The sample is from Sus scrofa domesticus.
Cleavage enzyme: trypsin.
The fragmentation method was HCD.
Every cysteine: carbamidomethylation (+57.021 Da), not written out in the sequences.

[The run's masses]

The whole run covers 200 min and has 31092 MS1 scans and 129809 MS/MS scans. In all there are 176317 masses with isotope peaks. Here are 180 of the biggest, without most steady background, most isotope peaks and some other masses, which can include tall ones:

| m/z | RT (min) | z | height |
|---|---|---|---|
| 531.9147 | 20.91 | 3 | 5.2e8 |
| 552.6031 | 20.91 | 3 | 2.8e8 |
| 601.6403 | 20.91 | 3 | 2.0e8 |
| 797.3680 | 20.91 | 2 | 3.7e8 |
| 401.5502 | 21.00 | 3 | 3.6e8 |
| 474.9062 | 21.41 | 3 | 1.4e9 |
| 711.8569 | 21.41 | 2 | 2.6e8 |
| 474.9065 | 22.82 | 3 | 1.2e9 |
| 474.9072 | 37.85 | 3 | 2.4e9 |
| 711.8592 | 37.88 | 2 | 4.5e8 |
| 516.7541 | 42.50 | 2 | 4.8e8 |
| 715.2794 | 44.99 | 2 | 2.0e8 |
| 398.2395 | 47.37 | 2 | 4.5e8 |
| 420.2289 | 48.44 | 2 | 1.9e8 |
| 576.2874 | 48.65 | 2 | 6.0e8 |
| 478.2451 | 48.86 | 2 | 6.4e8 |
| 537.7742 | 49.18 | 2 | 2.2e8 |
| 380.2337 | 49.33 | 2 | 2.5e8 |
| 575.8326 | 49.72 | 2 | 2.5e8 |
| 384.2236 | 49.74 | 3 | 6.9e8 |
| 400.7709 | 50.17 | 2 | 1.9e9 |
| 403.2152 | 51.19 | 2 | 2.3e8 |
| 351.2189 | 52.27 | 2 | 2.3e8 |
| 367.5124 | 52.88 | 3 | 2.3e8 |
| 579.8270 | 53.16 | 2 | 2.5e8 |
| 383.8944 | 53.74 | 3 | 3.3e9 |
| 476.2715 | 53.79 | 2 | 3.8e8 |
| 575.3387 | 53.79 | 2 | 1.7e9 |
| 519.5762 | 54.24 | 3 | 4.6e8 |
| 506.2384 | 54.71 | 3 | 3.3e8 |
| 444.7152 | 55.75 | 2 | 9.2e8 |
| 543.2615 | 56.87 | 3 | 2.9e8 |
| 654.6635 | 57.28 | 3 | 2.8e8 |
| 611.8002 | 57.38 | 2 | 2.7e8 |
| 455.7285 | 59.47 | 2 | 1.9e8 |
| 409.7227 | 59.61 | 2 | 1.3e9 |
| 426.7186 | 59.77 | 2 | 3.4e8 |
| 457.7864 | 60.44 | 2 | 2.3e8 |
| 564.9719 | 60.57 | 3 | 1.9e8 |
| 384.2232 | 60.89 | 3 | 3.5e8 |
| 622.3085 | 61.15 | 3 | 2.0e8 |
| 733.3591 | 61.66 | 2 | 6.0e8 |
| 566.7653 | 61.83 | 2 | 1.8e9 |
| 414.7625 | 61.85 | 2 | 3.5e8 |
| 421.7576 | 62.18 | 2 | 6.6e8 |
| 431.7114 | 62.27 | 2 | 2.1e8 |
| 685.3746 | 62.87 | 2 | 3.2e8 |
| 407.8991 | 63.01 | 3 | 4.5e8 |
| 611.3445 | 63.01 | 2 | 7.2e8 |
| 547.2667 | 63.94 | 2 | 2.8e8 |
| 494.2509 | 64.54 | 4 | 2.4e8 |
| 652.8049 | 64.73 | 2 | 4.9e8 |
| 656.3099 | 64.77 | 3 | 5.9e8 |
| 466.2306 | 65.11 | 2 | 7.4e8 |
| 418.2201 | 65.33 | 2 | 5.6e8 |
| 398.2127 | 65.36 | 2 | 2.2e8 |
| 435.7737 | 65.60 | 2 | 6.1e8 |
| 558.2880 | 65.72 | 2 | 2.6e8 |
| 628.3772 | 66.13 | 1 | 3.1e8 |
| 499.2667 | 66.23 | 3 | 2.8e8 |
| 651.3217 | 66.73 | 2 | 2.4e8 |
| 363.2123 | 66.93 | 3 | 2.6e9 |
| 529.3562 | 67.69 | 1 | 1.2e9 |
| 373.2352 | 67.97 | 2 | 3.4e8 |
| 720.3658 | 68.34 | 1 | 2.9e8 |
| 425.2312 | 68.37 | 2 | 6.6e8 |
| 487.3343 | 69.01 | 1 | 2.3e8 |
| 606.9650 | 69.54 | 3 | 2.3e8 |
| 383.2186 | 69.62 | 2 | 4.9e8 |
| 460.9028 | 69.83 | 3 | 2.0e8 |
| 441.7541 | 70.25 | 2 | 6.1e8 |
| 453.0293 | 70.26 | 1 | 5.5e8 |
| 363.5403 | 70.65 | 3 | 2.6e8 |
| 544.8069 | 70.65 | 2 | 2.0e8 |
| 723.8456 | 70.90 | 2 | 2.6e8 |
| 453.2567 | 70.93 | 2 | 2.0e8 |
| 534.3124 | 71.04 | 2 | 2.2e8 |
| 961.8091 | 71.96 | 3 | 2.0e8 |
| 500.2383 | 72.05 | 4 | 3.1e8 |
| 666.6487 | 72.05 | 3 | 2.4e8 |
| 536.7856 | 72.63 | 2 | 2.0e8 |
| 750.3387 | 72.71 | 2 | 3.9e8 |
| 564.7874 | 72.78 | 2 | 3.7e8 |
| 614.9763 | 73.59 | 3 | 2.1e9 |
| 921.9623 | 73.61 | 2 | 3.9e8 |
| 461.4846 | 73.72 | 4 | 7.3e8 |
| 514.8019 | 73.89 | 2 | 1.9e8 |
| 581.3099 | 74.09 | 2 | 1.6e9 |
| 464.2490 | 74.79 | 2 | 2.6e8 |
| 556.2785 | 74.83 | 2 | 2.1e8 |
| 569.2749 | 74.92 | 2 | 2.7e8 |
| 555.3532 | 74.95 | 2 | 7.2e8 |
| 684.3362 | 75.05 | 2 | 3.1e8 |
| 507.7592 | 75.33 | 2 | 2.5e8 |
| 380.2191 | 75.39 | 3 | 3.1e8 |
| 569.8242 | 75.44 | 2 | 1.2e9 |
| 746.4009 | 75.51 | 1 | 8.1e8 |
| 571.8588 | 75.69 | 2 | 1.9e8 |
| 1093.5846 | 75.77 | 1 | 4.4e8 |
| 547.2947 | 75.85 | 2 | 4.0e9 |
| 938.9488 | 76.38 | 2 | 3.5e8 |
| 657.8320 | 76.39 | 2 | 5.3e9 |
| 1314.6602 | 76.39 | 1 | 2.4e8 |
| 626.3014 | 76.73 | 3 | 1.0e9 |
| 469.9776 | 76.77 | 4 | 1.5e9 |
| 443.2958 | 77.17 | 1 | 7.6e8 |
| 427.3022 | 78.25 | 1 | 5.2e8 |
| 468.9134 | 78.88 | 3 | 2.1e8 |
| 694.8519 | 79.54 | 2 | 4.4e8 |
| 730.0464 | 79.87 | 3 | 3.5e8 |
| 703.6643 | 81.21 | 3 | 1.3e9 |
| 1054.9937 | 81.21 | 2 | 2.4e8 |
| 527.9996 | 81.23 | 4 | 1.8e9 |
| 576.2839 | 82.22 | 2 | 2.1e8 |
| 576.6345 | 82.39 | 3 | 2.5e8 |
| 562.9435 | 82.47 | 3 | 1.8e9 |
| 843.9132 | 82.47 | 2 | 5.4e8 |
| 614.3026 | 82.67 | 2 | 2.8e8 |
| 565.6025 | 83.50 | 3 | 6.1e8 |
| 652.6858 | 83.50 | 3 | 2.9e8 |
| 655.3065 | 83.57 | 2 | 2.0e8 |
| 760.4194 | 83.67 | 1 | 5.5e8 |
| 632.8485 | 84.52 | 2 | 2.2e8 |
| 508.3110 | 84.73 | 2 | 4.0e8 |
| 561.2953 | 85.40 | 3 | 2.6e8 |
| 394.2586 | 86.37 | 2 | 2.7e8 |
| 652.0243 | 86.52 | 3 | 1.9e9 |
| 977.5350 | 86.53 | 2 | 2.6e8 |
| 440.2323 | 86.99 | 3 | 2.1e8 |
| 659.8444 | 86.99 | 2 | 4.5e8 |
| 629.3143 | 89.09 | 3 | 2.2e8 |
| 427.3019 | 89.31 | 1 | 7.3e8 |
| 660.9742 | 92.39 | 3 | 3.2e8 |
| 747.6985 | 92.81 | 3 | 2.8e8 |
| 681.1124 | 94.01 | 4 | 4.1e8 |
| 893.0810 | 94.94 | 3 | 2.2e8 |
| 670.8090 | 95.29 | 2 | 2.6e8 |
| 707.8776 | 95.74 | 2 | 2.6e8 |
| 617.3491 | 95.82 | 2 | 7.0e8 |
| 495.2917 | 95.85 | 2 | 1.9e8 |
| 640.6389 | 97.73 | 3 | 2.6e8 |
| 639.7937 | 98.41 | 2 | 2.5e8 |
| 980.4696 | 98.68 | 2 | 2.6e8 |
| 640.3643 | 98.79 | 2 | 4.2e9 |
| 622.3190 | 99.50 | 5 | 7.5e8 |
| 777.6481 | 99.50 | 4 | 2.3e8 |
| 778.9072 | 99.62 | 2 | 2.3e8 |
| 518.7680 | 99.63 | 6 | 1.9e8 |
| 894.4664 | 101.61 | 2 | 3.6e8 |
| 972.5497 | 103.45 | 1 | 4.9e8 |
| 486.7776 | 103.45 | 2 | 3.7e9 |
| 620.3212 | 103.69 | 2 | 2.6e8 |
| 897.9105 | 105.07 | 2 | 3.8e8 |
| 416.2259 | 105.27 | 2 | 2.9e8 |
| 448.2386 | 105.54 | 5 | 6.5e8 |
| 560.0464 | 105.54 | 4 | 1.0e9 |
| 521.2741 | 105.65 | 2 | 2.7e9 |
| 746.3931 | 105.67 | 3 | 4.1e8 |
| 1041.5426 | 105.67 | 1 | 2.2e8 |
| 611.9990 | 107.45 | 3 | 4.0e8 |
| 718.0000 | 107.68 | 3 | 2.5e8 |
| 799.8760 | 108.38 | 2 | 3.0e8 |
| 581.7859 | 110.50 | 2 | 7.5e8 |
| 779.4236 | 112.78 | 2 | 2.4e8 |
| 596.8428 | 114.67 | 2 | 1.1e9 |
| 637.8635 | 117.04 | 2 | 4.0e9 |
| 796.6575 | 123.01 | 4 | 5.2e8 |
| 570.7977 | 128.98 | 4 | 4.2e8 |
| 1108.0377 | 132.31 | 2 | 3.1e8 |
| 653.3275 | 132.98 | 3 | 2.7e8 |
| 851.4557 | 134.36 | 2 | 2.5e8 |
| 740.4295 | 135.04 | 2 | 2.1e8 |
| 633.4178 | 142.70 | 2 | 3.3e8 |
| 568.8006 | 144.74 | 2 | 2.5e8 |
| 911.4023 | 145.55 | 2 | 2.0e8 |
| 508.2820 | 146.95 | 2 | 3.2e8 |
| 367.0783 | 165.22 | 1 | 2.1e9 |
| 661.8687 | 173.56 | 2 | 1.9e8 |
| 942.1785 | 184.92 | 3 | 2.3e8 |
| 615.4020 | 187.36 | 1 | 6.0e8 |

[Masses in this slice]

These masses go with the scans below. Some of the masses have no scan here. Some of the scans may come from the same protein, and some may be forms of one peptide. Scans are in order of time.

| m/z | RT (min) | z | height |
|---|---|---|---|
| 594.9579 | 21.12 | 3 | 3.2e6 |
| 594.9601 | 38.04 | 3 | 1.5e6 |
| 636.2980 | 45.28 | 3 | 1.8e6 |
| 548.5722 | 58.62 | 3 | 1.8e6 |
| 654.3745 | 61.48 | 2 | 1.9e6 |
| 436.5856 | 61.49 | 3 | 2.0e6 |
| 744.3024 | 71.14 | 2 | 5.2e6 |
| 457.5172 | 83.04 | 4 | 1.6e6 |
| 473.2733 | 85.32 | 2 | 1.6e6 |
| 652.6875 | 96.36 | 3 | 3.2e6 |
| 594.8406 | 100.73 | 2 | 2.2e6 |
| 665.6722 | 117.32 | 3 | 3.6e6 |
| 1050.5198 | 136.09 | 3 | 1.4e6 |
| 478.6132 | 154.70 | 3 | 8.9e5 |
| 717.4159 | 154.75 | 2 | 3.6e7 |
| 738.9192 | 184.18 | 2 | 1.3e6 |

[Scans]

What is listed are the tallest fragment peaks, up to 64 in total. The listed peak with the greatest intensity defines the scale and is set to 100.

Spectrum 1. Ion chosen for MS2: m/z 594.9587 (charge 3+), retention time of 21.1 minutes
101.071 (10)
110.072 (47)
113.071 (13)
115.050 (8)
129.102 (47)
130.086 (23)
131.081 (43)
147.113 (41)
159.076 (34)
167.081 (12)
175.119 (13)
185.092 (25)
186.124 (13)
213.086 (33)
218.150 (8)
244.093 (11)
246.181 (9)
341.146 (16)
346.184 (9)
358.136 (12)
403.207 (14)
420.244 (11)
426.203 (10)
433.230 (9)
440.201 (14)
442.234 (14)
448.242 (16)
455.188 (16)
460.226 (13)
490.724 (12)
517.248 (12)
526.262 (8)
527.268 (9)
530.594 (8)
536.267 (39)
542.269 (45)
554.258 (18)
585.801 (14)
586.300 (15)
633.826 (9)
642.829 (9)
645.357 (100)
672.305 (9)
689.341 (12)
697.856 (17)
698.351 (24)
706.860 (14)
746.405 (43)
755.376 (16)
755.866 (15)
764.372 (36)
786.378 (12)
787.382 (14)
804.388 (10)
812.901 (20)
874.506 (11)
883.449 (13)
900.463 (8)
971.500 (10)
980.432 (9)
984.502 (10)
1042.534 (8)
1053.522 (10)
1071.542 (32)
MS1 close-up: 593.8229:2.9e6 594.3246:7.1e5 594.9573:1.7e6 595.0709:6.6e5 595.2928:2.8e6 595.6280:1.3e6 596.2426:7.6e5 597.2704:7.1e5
Matched peaks: y1+ +K 147.113, y2+ +V 246.181, y4+ +SS 420.244, y6+ +PQ 645.357, y7+ +T 746.405, y8+ +H 883.449, y8++ 442.234, y9+ +T 984.502, y10+ +S 1071.542, y10++ 536.267, y11++ +V 585.801, y12++ +N 642.829, y13++ +Q 706.860, y14++ +D 764.372, y15++ +P 812.901, y15+++ 542.269, b2+ +AS 159.076, y1-H2O+ 129.102, y1-NH3+ 130.086, y8-H2O++ 433.230, y10-H2O+ 1053.522, y10-H2O++ 527.268, y12-H2O++ 633.826, y13-H2O++ 697.856, y13-NH3++ 698.351, y14-H2O++ 755.376, y14-NH3++ 755.866, y15-NH3++ 804.388, a2+ 131.081, int(SP-H2O) 167.081, int(SP) 185.092, int(PD) 213.086, int(DQ) 244.093, int(PDQ) 341.146, int(DQN) 358.136, int(PDQN) 455.188, int(PDQNV) 554.258, immonium Q 101.071, immonium H 110.072, y11++ isotope 586.300
Best candidate: ASPDQNVSTHTPQSSVK
Est. probability: 99%
Source protein: Clathrin interactor 1 isoform 1 (A0A480VT24)

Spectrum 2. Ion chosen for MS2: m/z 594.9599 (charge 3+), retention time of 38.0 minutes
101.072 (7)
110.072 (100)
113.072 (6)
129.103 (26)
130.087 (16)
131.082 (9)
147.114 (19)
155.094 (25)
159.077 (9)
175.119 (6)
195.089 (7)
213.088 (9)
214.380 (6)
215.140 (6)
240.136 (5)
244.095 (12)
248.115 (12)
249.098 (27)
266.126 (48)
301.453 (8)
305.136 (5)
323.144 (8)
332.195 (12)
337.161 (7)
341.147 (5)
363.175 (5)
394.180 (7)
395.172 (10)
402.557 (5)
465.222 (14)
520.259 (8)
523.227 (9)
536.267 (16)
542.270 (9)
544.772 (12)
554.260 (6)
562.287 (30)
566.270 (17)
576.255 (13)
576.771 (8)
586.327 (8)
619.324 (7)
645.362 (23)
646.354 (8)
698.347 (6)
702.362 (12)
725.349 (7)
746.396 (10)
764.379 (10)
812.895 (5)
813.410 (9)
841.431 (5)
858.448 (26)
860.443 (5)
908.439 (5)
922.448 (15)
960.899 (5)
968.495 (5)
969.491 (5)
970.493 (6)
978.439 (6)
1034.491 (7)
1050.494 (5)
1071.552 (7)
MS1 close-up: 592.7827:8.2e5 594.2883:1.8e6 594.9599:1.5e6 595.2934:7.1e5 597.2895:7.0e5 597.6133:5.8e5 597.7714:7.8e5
Same precursor as scan 1, but 17 min later. Recurring here: that scan's y1+, y6+, y7+, y10+, y10++, y14++, y15++ and y15+++.
Matched peaks: y1+ +K 147.114, y6+ 645.362, y7+ +T 746.396, y10+ +STH 1071.552, y10++ 536.267, y14++ 764.379, y15++ +P 812.895, y15+++ 542.270, b2+ +AS 159.077, y1-H2O+ 129.103, y1-NH3+ 130.087, y13-NH3++ 698.347, a2+ 131.082, int(PDQ) 341.147, int(PDQNV) 554.260, immonium Q 101.072, immonium H 110.072
Best candidate: ASPDQNVSTHTPQSSVK
Est. probability: 90%
Source protein: Clathrin interactor 1 isoform 1 (A0A480VT24)

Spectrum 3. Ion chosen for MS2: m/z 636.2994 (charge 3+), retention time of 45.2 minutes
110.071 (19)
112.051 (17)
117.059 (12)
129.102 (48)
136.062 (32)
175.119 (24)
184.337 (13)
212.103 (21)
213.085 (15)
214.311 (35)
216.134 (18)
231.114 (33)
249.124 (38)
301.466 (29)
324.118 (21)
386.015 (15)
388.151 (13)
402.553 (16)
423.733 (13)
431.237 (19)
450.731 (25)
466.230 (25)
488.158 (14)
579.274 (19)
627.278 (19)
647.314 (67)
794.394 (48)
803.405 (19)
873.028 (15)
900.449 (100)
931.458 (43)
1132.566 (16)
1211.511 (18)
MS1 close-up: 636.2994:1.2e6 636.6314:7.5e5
Matched peaks: y1+ +R 175.119, y3+ +QQ 431.237, y5+ +SE 647.314, y7+ +GV 803.405, y8+ +P 900.449, y8++ 450.731, b3-H2O+ 388.151, a2+ 249.124
Best candidate: EFEEESKQPGVSEQQR
Est. probability: 90%
Source protein: Metastasis-associated protein MTA2 isoform X1 (A0A480EL16)

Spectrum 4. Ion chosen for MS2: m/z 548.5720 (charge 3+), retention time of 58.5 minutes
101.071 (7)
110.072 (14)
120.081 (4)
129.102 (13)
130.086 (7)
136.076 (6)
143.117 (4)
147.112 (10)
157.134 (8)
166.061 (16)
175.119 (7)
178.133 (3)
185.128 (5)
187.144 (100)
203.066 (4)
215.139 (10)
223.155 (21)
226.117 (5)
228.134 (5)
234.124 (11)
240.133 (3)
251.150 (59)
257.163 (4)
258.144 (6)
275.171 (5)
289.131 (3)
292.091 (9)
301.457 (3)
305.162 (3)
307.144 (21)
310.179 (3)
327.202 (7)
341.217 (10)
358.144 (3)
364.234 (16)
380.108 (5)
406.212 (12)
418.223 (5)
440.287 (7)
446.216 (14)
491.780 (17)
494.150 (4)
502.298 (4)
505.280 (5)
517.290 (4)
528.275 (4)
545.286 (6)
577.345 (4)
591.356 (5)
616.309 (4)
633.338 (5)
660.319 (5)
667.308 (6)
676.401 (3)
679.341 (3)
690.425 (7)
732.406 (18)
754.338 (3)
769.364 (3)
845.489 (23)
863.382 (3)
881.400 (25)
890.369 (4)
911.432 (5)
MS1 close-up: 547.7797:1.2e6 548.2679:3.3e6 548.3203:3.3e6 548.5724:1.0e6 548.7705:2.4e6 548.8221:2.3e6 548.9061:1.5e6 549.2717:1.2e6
Matched peaks: y1+ +K 147.112, y2+ +Y 310.179, y5+ +PEM 667.308, y6+ +S 754.338, b4+ 446.216, b5+ +V 545.286, b6+ +D 660.319, b8+ +DD 890.369, y1-H2O+ 129.102, y1-NH3+ 130.086, a4+ 418.223, a5+ 517.290, immonium Y 136.076
Best candidate: RSMAVDDDSPEMYK
Est. probability: 90%
Source protein: Nexilin (A0A480SY58)

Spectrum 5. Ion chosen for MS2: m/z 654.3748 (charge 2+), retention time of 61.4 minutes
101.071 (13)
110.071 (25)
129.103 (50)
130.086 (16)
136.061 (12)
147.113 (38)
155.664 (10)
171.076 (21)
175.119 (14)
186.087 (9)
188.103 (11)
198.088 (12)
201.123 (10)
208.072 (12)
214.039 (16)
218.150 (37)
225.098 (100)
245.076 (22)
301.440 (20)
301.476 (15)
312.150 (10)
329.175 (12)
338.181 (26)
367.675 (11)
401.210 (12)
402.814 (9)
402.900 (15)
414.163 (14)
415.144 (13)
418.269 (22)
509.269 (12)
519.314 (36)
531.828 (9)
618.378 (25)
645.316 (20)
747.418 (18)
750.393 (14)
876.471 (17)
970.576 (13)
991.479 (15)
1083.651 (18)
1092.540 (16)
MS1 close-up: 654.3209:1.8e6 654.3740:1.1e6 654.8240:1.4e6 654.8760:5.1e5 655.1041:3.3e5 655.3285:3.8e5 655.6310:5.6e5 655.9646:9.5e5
Matched peaks: y1+ +K 147.113, y2+ +A 218.150, y9+ 970.576, y10+ +I 1083.651, b2+ +SH 225.098, b3+ +I 338.181, b7+ 750.393, y1-H2O+ 129.103, y1-NH3+ 130.086, y2-NH3+ 201.123, immonium Q 101.071, immonium H 110.071
Best candidate: SHIQGINLVQAK
Est. probability: 90%
Source protein: Large ribosomal subunit protein bL12m (A0A8D0SYT6)

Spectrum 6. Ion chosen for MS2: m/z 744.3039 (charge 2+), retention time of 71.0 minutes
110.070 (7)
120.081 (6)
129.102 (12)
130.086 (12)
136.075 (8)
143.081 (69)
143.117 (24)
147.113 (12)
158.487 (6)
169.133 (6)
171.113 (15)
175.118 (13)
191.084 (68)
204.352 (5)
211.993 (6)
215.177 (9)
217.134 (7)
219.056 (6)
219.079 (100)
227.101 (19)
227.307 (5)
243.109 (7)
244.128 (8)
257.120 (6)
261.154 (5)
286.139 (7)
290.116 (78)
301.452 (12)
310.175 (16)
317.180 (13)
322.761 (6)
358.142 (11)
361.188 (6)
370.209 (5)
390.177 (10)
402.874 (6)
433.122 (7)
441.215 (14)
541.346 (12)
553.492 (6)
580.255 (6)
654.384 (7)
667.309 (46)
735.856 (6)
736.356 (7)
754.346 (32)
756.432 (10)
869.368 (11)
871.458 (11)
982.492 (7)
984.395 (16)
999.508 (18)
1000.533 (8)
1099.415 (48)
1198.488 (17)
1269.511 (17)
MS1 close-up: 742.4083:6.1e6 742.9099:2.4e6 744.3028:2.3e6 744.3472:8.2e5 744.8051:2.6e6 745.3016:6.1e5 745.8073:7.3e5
Relative to scan 4, the neutral mass is about 156.10 Da lighter. The peaks in common include that scan's y1+, y2+, y5+ and y6+. Moved by the same mass: scan 4's b4+ to 290.116 (b3+ here).
Matched peaks: y1+ +K 147.113, y2+ +Y 310.175, y3+ +M 441.215, y5+ +PE 667.309, y6+ +S 754.346, y7+ +D 869.368, y8+ +D 984.395, y9+ +D 1099.415, y10+ +V 1198.488, b2+ +SM 219.079, b3+ +A 290.116, y1-H2O+ 129.102, y1-NH3+ 130.086, a2+ 191.084, int(AV-CO) 143.117, int(AV) 171.113, int(PE) 227.101, int(AVD) 286.139, int(PEM) 358.142, int(DDDS) 433.122, immonium Y 136.075
Best candidate: SMAVDDDSPEMYK
Est. probability: 99%
Source protein: Nexilin (A0A480SY58)

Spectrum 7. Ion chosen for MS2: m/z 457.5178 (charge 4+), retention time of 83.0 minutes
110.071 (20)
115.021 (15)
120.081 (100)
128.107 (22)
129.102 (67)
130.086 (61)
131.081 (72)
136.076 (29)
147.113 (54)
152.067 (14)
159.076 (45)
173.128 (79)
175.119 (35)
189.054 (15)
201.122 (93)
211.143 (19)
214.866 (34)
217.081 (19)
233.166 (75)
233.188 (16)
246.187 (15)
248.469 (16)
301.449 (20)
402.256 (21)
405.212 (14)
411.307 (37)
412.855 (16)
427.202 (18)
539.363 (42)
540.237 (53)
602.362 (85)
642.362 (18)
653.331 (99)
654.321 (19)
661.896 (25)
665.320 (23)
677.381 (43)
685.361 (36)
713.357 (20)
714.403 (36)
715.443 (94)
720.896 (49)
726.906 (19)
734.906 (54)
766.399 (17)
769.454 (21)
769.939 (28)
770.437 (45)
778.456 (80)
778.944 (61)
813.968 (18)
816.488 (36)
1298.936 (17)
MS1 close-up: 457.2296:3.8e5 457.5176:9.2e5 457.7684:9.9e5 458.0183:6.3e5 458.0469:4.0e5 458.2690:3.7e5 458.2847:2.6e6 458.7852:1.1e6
Matched peaks: y1+ +K 147.113, y3++ +VV 173.128, y9++ 539.363, y13++ 778.456, y14++ +A 813.968, b2+ +IS 201.122, b12++ 685.361, y1-H2O+ 129.102, y1-NH3+ 130.086, y11-NH3++ 661.896, y13-NH3++ 769.939, immonium F 120.081, y13-NH3++ isotope 770.437
Best candidate: ISASEFDRPLRPIVVK
Est. probability: 90%
Source protein: Phosphodiesterase (A0A8D0JYU8)

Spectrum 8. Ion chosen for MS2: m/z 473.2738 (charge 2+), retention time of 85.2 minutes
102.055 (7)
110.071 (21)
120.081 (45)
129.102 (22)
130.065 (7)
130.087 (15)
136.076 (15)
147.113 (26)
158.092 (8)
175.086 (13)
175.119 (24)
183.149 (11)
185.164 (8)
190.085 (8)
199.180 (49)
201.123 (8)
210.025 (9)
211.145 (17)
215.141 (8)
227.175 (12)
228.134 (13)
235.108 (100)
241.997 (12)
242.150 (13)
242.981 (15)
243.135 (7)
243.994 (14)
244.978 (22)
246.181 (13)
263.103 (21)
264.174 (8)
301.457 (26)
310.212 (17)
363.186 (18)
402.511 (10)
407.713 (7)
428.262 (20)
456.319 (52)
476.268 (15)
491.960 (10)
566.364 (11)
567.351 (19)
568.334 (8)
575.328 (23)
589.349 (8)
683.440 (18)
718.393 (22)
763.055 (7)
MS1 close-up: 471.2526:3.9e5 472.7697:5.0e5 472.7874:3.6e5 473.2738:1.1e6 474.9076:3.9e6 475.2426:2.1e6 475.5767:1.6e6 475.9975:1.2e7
Matched peaks: y1+ +K 147.113, y2+ +V 246.181, y4+ +PL 456.319, y6+ +VQ 683.440, b2+ +DF 263.103, y1-H2O+ 129.102, y1-NH3+ 130.087, y5-NH3+ 567.351, a2+ 235.108, int(PLV) 310.212, immonium F 120.081
Best candidate: DFVQPLVK
Est. probability: 95%
Source protein: Thiol proteinase inhibitor (KNG1, A0A8D1R1V5)

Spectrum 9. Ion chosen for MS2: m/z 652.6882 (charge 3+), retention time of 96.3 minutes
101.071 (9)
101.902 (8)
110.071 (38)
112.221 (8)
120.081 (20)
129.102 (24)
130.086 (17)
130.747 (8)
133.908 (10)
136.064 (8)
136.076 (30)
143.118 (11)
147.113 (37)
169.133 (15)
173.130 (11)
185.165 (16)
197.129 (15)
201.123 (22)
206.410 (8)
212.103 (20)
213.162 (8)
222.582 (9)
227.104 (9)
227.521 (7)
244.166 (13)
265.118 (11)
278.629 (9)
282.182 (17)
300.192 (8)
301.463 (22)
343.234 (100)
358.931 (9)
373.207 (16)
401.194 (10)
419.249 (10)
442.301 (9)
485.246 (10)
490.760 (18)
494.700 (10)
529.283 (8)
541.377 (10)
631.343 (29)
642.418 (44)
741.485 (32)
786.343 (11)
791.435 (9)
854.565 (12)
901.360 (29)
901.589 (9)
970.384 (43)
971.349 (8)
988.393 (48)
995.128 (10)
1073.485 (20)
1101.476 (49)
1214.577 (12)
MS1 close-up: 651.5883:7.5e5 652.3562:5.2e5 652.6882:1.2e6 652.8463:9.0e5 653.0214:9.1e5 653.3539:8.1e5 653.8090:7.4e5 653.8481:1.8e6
Matched peaks: y1+ +K 147.113, y3+ +PV 343.234, y4+ +V 442.301, y5+ +V 541.377, y6+ +T 642.418, y7+ +V 741.485, y8+ +L 854.565, b4+ 485.246, b7+ +EGD 786.343, b8+ +D 901.360, b9+ +S 988.393, b9++ 494.700, b10+ +L 1101.476, b11+ +L 1214.577, y1-H2O+ 129.102, y1-NH3+ 130.086, b9-H2O+ 970.384, a10+ 1073.485, int(VP-CO) 169.133, int(SL-CO) 173.130, int(VP) 197.129, int(SL) 201.123, int(VTV-H2O) 282.182, int(VTV) 300.192, immonium Q 101.071
Best candidate: RAEQEGDDSLLVTVVPVK as its M+1 isotope
Est. probability: 99%
Source protein: Nexilin (A0A480SY58)

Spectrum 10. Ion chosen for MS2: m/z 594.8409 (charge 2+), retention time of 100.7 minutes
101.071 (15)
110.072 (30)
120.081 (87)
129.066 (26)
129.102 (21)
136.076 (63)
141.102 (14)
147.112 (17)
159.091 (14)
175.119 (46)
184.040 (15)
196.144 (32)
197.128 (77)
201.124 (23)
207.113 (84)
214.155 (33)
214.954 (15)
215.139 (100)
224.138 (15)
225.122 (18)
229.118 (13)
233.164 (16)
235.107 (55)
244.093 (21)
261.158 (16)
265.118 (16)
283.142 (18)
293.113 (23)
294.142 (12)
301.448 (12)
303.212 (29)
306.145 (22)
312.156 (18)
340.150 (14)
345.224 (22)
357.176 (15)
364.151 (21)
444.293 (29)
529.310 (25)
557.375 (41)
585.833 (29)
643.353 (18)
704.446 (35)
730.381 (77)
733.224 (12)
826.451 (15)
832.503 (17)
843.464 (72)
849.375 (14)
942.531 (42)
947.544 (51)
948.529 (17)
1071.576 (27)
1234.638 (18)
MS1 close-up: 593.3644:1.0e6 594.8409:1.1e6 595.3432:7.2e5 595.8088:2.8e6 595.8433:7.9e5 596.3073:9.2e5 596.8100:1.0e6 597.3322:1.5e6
Matched peaks: y1+ +R 175.119, y3+ +VA 345.224, y4+ +V 444.293, y5+ +L 557.375, y6+ +F 704.446, y7+ +Q 832.503, b3+ +QID 357.176, b2-H2O+ 224.138, b2-NH3+ 225.122, b3-NH3+ 340.150, b7-H2O+ 826.451, a1+ 101.071, a2+ 214.155, precursor-H2O++ 585.833, immonium F 120.081
Best candidate: QIDQFLVVAR
Est. probability: 99%
Source protein: Metastasis-associated protein MTA2 isoform X1 (A0A480EL16)
Likely interfering peptide: EISFAYEVLSNPEKR/3 at m/z 594.64, with y2+ 303.212, y4+ 529.310, y5+ 643.353, y6+ 730.381, y7+ 843.464, y8+ 942.531, y9+ 1071.576, y10+ 1234.638

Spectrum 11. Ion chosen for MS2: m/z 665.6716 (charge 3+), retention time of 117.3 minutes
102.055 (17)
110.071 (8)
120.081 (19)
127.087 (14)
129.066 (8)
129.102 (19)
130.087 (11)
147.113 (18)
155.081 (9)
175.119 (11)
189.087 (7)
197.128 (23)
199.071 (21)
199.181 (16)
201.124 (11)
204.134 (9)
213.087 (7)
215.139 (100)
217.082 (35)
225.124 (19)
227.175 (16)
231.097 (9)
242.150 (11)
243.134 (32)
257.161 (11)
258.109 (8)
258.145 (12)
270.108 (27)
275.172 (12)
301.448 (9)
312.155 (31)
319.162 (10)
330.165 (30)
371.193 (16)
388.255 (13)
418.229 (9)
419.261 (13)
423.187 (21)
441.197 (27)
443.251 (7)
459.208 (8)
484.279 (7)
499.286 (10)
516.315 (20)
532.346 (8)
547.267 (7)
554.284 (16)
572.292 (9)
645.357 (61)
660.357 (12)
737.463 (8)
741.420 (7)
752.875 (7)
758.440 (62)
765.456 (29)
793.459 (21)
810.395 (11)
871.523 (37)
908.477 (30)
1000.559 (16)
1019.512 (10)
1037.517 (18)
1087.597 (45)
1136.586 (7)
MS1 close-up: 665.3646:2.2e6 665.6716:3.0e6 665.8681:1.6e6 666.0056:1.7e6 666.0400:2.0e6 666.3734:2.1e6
Matched peaks: y1+ +K 147.113, y4+ +GSK 419.261, y5+ +L 532.346, y8+ +GGF 793.459, y9+ +N[Deamidated] 908.477, y10+ +E 1037.517, y11+ +V 1136.586, b2+ +GP 155.081, b3+ +D 270.108, y1-H2O+ 129.102, y1-NH3+ 130.087, y10-H2O+ 1019.512, a2+ 127.087, immonium E 102.055, immonium F 120.081
Best candidate: GPDFLVTEVEN[Deamidated]GGFLGSKK
Est. probability: 99%
Source protein: Pyruvate kinase (PKM, A0A0B8S031)

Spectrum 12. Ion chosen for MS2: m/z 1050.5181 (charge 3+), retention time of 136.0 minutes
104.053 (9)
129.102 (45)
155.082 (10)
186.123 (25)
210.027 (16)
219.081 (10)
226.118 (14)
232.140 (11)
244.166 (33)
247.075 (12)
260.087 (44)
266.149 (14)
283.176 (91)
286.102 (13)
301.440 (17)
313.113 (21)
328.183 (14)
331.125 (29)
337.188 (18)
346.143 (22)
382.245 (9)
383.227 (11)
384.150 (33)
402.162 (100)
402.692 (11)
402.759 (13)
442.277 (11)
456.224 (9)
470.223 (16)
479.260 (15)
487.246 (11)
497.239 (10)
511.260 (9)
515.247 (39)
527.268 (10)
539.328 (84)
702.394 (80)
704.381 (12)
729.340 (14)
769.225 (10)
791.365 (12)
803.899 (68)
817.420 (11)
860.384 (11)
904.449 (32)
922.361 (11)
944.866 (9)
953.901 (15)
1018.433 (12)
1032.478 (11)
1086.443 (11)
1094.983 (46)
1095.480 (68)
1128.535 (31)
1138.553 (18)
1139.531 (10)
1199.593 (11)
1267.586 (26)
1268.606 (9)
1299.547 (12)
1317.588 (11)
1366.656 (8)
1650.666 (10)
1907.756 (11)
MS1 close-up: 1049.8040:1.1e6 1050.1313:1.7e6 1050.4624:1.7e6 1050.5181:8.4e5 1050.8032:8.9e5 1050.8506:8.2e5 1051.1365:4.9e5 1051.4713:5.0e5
Matched peaks: y2+ +PK 244.166, y10+ 1128.535, y11+ +A 1199.593, y16++ 803.899, b7+ 791.365, y1-H2O+ 129.102, immonium M 104.053
Best candidate: IQDVGFMPMGAVAPGAPPAAAAPEATEEDLPK as its M+1 isotope
Est. probability: 60%
Source protein: Large ribosomal subunit protein bL12m (A0A8D0SYT6), if the peptide is right

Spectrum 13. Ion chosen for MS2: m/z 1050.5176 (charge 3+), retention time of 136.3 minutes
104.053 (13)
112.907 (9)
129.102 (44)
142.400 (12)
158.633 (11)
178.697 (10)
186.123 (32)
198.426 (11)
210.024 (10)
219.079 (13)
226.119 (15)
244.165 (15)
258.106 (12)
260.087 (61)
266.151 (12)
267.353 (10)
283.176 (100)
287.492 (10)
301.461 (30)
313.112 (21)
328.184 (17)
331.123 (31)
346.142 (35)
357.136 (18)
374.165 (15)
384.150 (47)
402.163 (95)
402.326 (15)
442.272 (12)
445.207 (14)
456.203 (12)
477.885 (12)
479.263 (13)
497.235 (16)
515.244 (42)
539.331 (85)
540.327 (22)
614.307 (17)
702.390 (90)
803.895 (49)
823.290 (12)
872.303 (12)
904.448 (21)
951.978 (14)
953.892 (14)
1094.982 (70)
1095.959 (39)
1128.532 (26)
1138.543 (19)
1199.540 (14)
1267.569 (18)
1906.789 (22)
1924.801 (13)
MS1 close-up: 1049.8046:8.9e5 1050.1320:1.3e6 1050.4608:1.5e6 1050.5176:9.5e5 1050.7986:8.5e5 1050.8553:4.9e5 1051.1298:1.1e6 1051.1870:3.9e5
Matched peaks: y2+ +PK 244.165, y10+ 1128.532, y16++ 803.895, y20++ 951.978, y1-H2O+ 129.102, immonium M 104.053
Best candidate: IQDVGFMPMGAVAPGAPPAAAAPEATEEDLPK as its M+1 isotope
Est. probability: 60%
Source protein: Large ribosomal subunit protein bL12m (A0A8D0SYT6), if the peptide is right

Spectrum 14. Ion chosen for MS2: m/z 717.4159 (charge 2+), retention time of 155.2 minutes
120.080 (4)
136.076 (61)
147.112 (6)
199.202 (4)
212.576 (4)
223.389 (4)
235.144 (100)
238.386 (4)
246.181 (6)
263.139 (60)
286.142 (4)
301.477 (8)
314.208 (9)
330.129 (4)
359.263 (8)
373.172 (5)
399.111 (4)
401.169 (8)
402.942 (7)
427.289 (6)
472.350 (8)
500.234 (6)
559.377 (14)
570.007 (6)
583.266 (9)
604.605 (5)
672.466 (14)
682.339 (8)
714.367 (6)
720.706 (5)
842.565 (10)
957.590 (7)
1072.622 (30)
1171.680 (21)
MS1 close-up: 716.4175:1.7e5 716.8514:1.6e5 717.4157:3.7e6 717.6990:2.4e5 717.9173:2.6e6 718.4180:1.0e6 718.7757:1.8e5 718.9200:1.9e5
Matched peaks: y1+ +K 147.112, y2+ +V 246.181, y3+ +L 359.263, y4+ +L 472.350, y5+ +S 559.377, y6+ +I 672.466, y8+ +GL 842.565, y9+ +D 957.590, y10+ +D 1072.622, y11+ +V 1171.680, b2+ +VY 263.139, a2+ 235.144, int(LIS) 314.208, int(VDD) 330.129, int(DDGL) 401.169, int(LISL) 427.289, immonium Y 136.076
Best candidate: VYVDDGLISLLVK
Est. probability: 99%
Source protein: Pyruvate kinase (PKM, A0A0B8S031)

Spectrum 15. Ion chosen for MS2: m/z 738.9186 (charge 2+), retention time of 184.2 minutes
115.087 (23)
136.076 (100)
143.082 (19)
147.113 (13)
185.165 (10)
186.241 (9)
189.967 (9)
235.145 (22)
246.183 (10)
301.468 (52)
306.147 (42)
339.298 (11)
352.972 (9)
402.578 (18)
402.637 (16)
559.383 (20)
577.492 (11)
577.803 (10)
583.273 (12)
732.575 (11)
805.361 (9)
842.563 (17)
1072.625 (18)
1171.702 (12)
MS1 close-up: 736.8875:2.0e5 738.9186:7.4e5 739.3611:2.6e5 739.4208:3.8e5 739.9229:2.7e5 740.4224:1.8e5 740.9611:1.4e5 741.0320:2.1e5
Compared with scan 14, the neutral mass is about 43.01 Da heavier. Recurring here: scan 14's y1+, y2+, y5+, y8+, y10+ and y11+. Moved by the same mass: scan 14's b2+ to 306.147.
Matched peaks: y1+ +K 147.113, y2+ +V 246.183, y5+ +SLL 559.383, y8+ +GLI 842.563, y10+ +DD 1072.625, y11+ +V 1171.702, b1+ +[Carbamyl]-V 143.082, b2+ +Y 306.147, b7+ 805.361, a1+ 115.087, immonium Y 136.076
Best candidate: [Carbamyl]-VYVDDGLISLLVK
Est. probability: 85%
Source protein: Pyruvate kinase (PKM, A0A0B8S031)

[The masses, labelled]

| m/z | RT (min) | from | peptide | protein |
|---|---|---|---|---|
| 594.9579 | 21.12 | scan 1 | ASPDQNVSTHTPQSSVK | Clathrin interactor 1 isoform 1 (A0A480VT24) |
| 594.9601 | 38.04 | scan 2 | ASPDQNVSTHTPQSSVK | Clathrin interactor 1 isoform 1 (A0A480VT24) |
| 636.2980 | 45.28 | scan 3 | EFEEESKQPGVSEQQR | Metastasis-associated protein MTA2 isoform X1 (A0A480EL16) |
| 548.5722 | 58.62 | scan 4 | RSMAVDDDSPEMYK | Nexilin (A0A480SY58) |
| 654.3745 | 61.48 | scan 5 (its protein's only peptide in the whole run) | SHIQGINLVQAK | Large ribosomal subunit protein bL12m (A0A8D0SYT6) (rests on one peptide) |
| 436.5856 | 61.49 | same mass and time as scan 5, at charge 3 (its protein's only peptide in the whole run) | SHIQGINLVQAK | Large ribosomal subunit protein bL12m (A0A8D0SYT6) (rests on one peptide) |
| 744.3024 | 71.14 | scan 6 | SMAVDDDSPEMYK | Nexilin (A0A480SY58) |
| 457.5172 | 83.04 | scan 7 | ISASEFDRPLRPIVVK | Phosphodiesterase (A0A8D0JYU8) |
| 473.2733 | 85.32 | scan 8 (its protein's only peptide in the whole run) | DFVQPLVK | KNG1 (rests on one peptide) |
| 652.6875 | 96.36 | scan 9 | RAEQEGDDSLLVTVVPVK as its M+1 isotope | Nexilin (A0A480SY58) |
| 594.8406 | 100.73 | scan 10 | QIDQFLVVAR | Metastasis-associated protein MTA2 isoform X1 (A0A480EL16) |
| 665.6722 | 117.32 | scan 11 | GPDFLVTEVEN[Deamidated]GGFLGSKK | PKM |
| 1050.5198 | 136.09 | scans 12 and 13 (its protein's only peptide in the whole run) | IQDVGFMPMGAVAPGAPPAAAAPEATEEDLPK as its M+1 isotope (uncertain) | Large ribosomal subunit protein bL12m (A0A8D0SYT6), if the peptide is right (rests on one peptide) |
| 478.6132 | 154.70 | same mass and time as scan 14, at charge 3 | VYVDDGLISLLVK | PKM |
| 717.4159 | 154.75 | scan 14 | VYVDDGLISLLVK | PKM |
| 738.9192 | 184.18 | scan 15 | [Carbamyl]-VYVDDGLISLLVK | PKM |

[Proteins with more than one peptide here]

- Scans 3 and 10: 2 peptides of Metastasis-associated protein MTA2 isoform X1 (A0A480EL16). These scans cover residues 165-180 and 289-298 of its 766 residues.
- Scans 4, 6 and 9: 3 peptides of Nexilin (A0A480SY58). These scans cover residues 145-162 and 334-347 of its 660 residues.
- Scans 11, 14 and 15: 2 peptides of Pyruvate kinase (PKM, A0A0B8S031). These scans cover residues 174-186 and 189-207 of its 531 residues.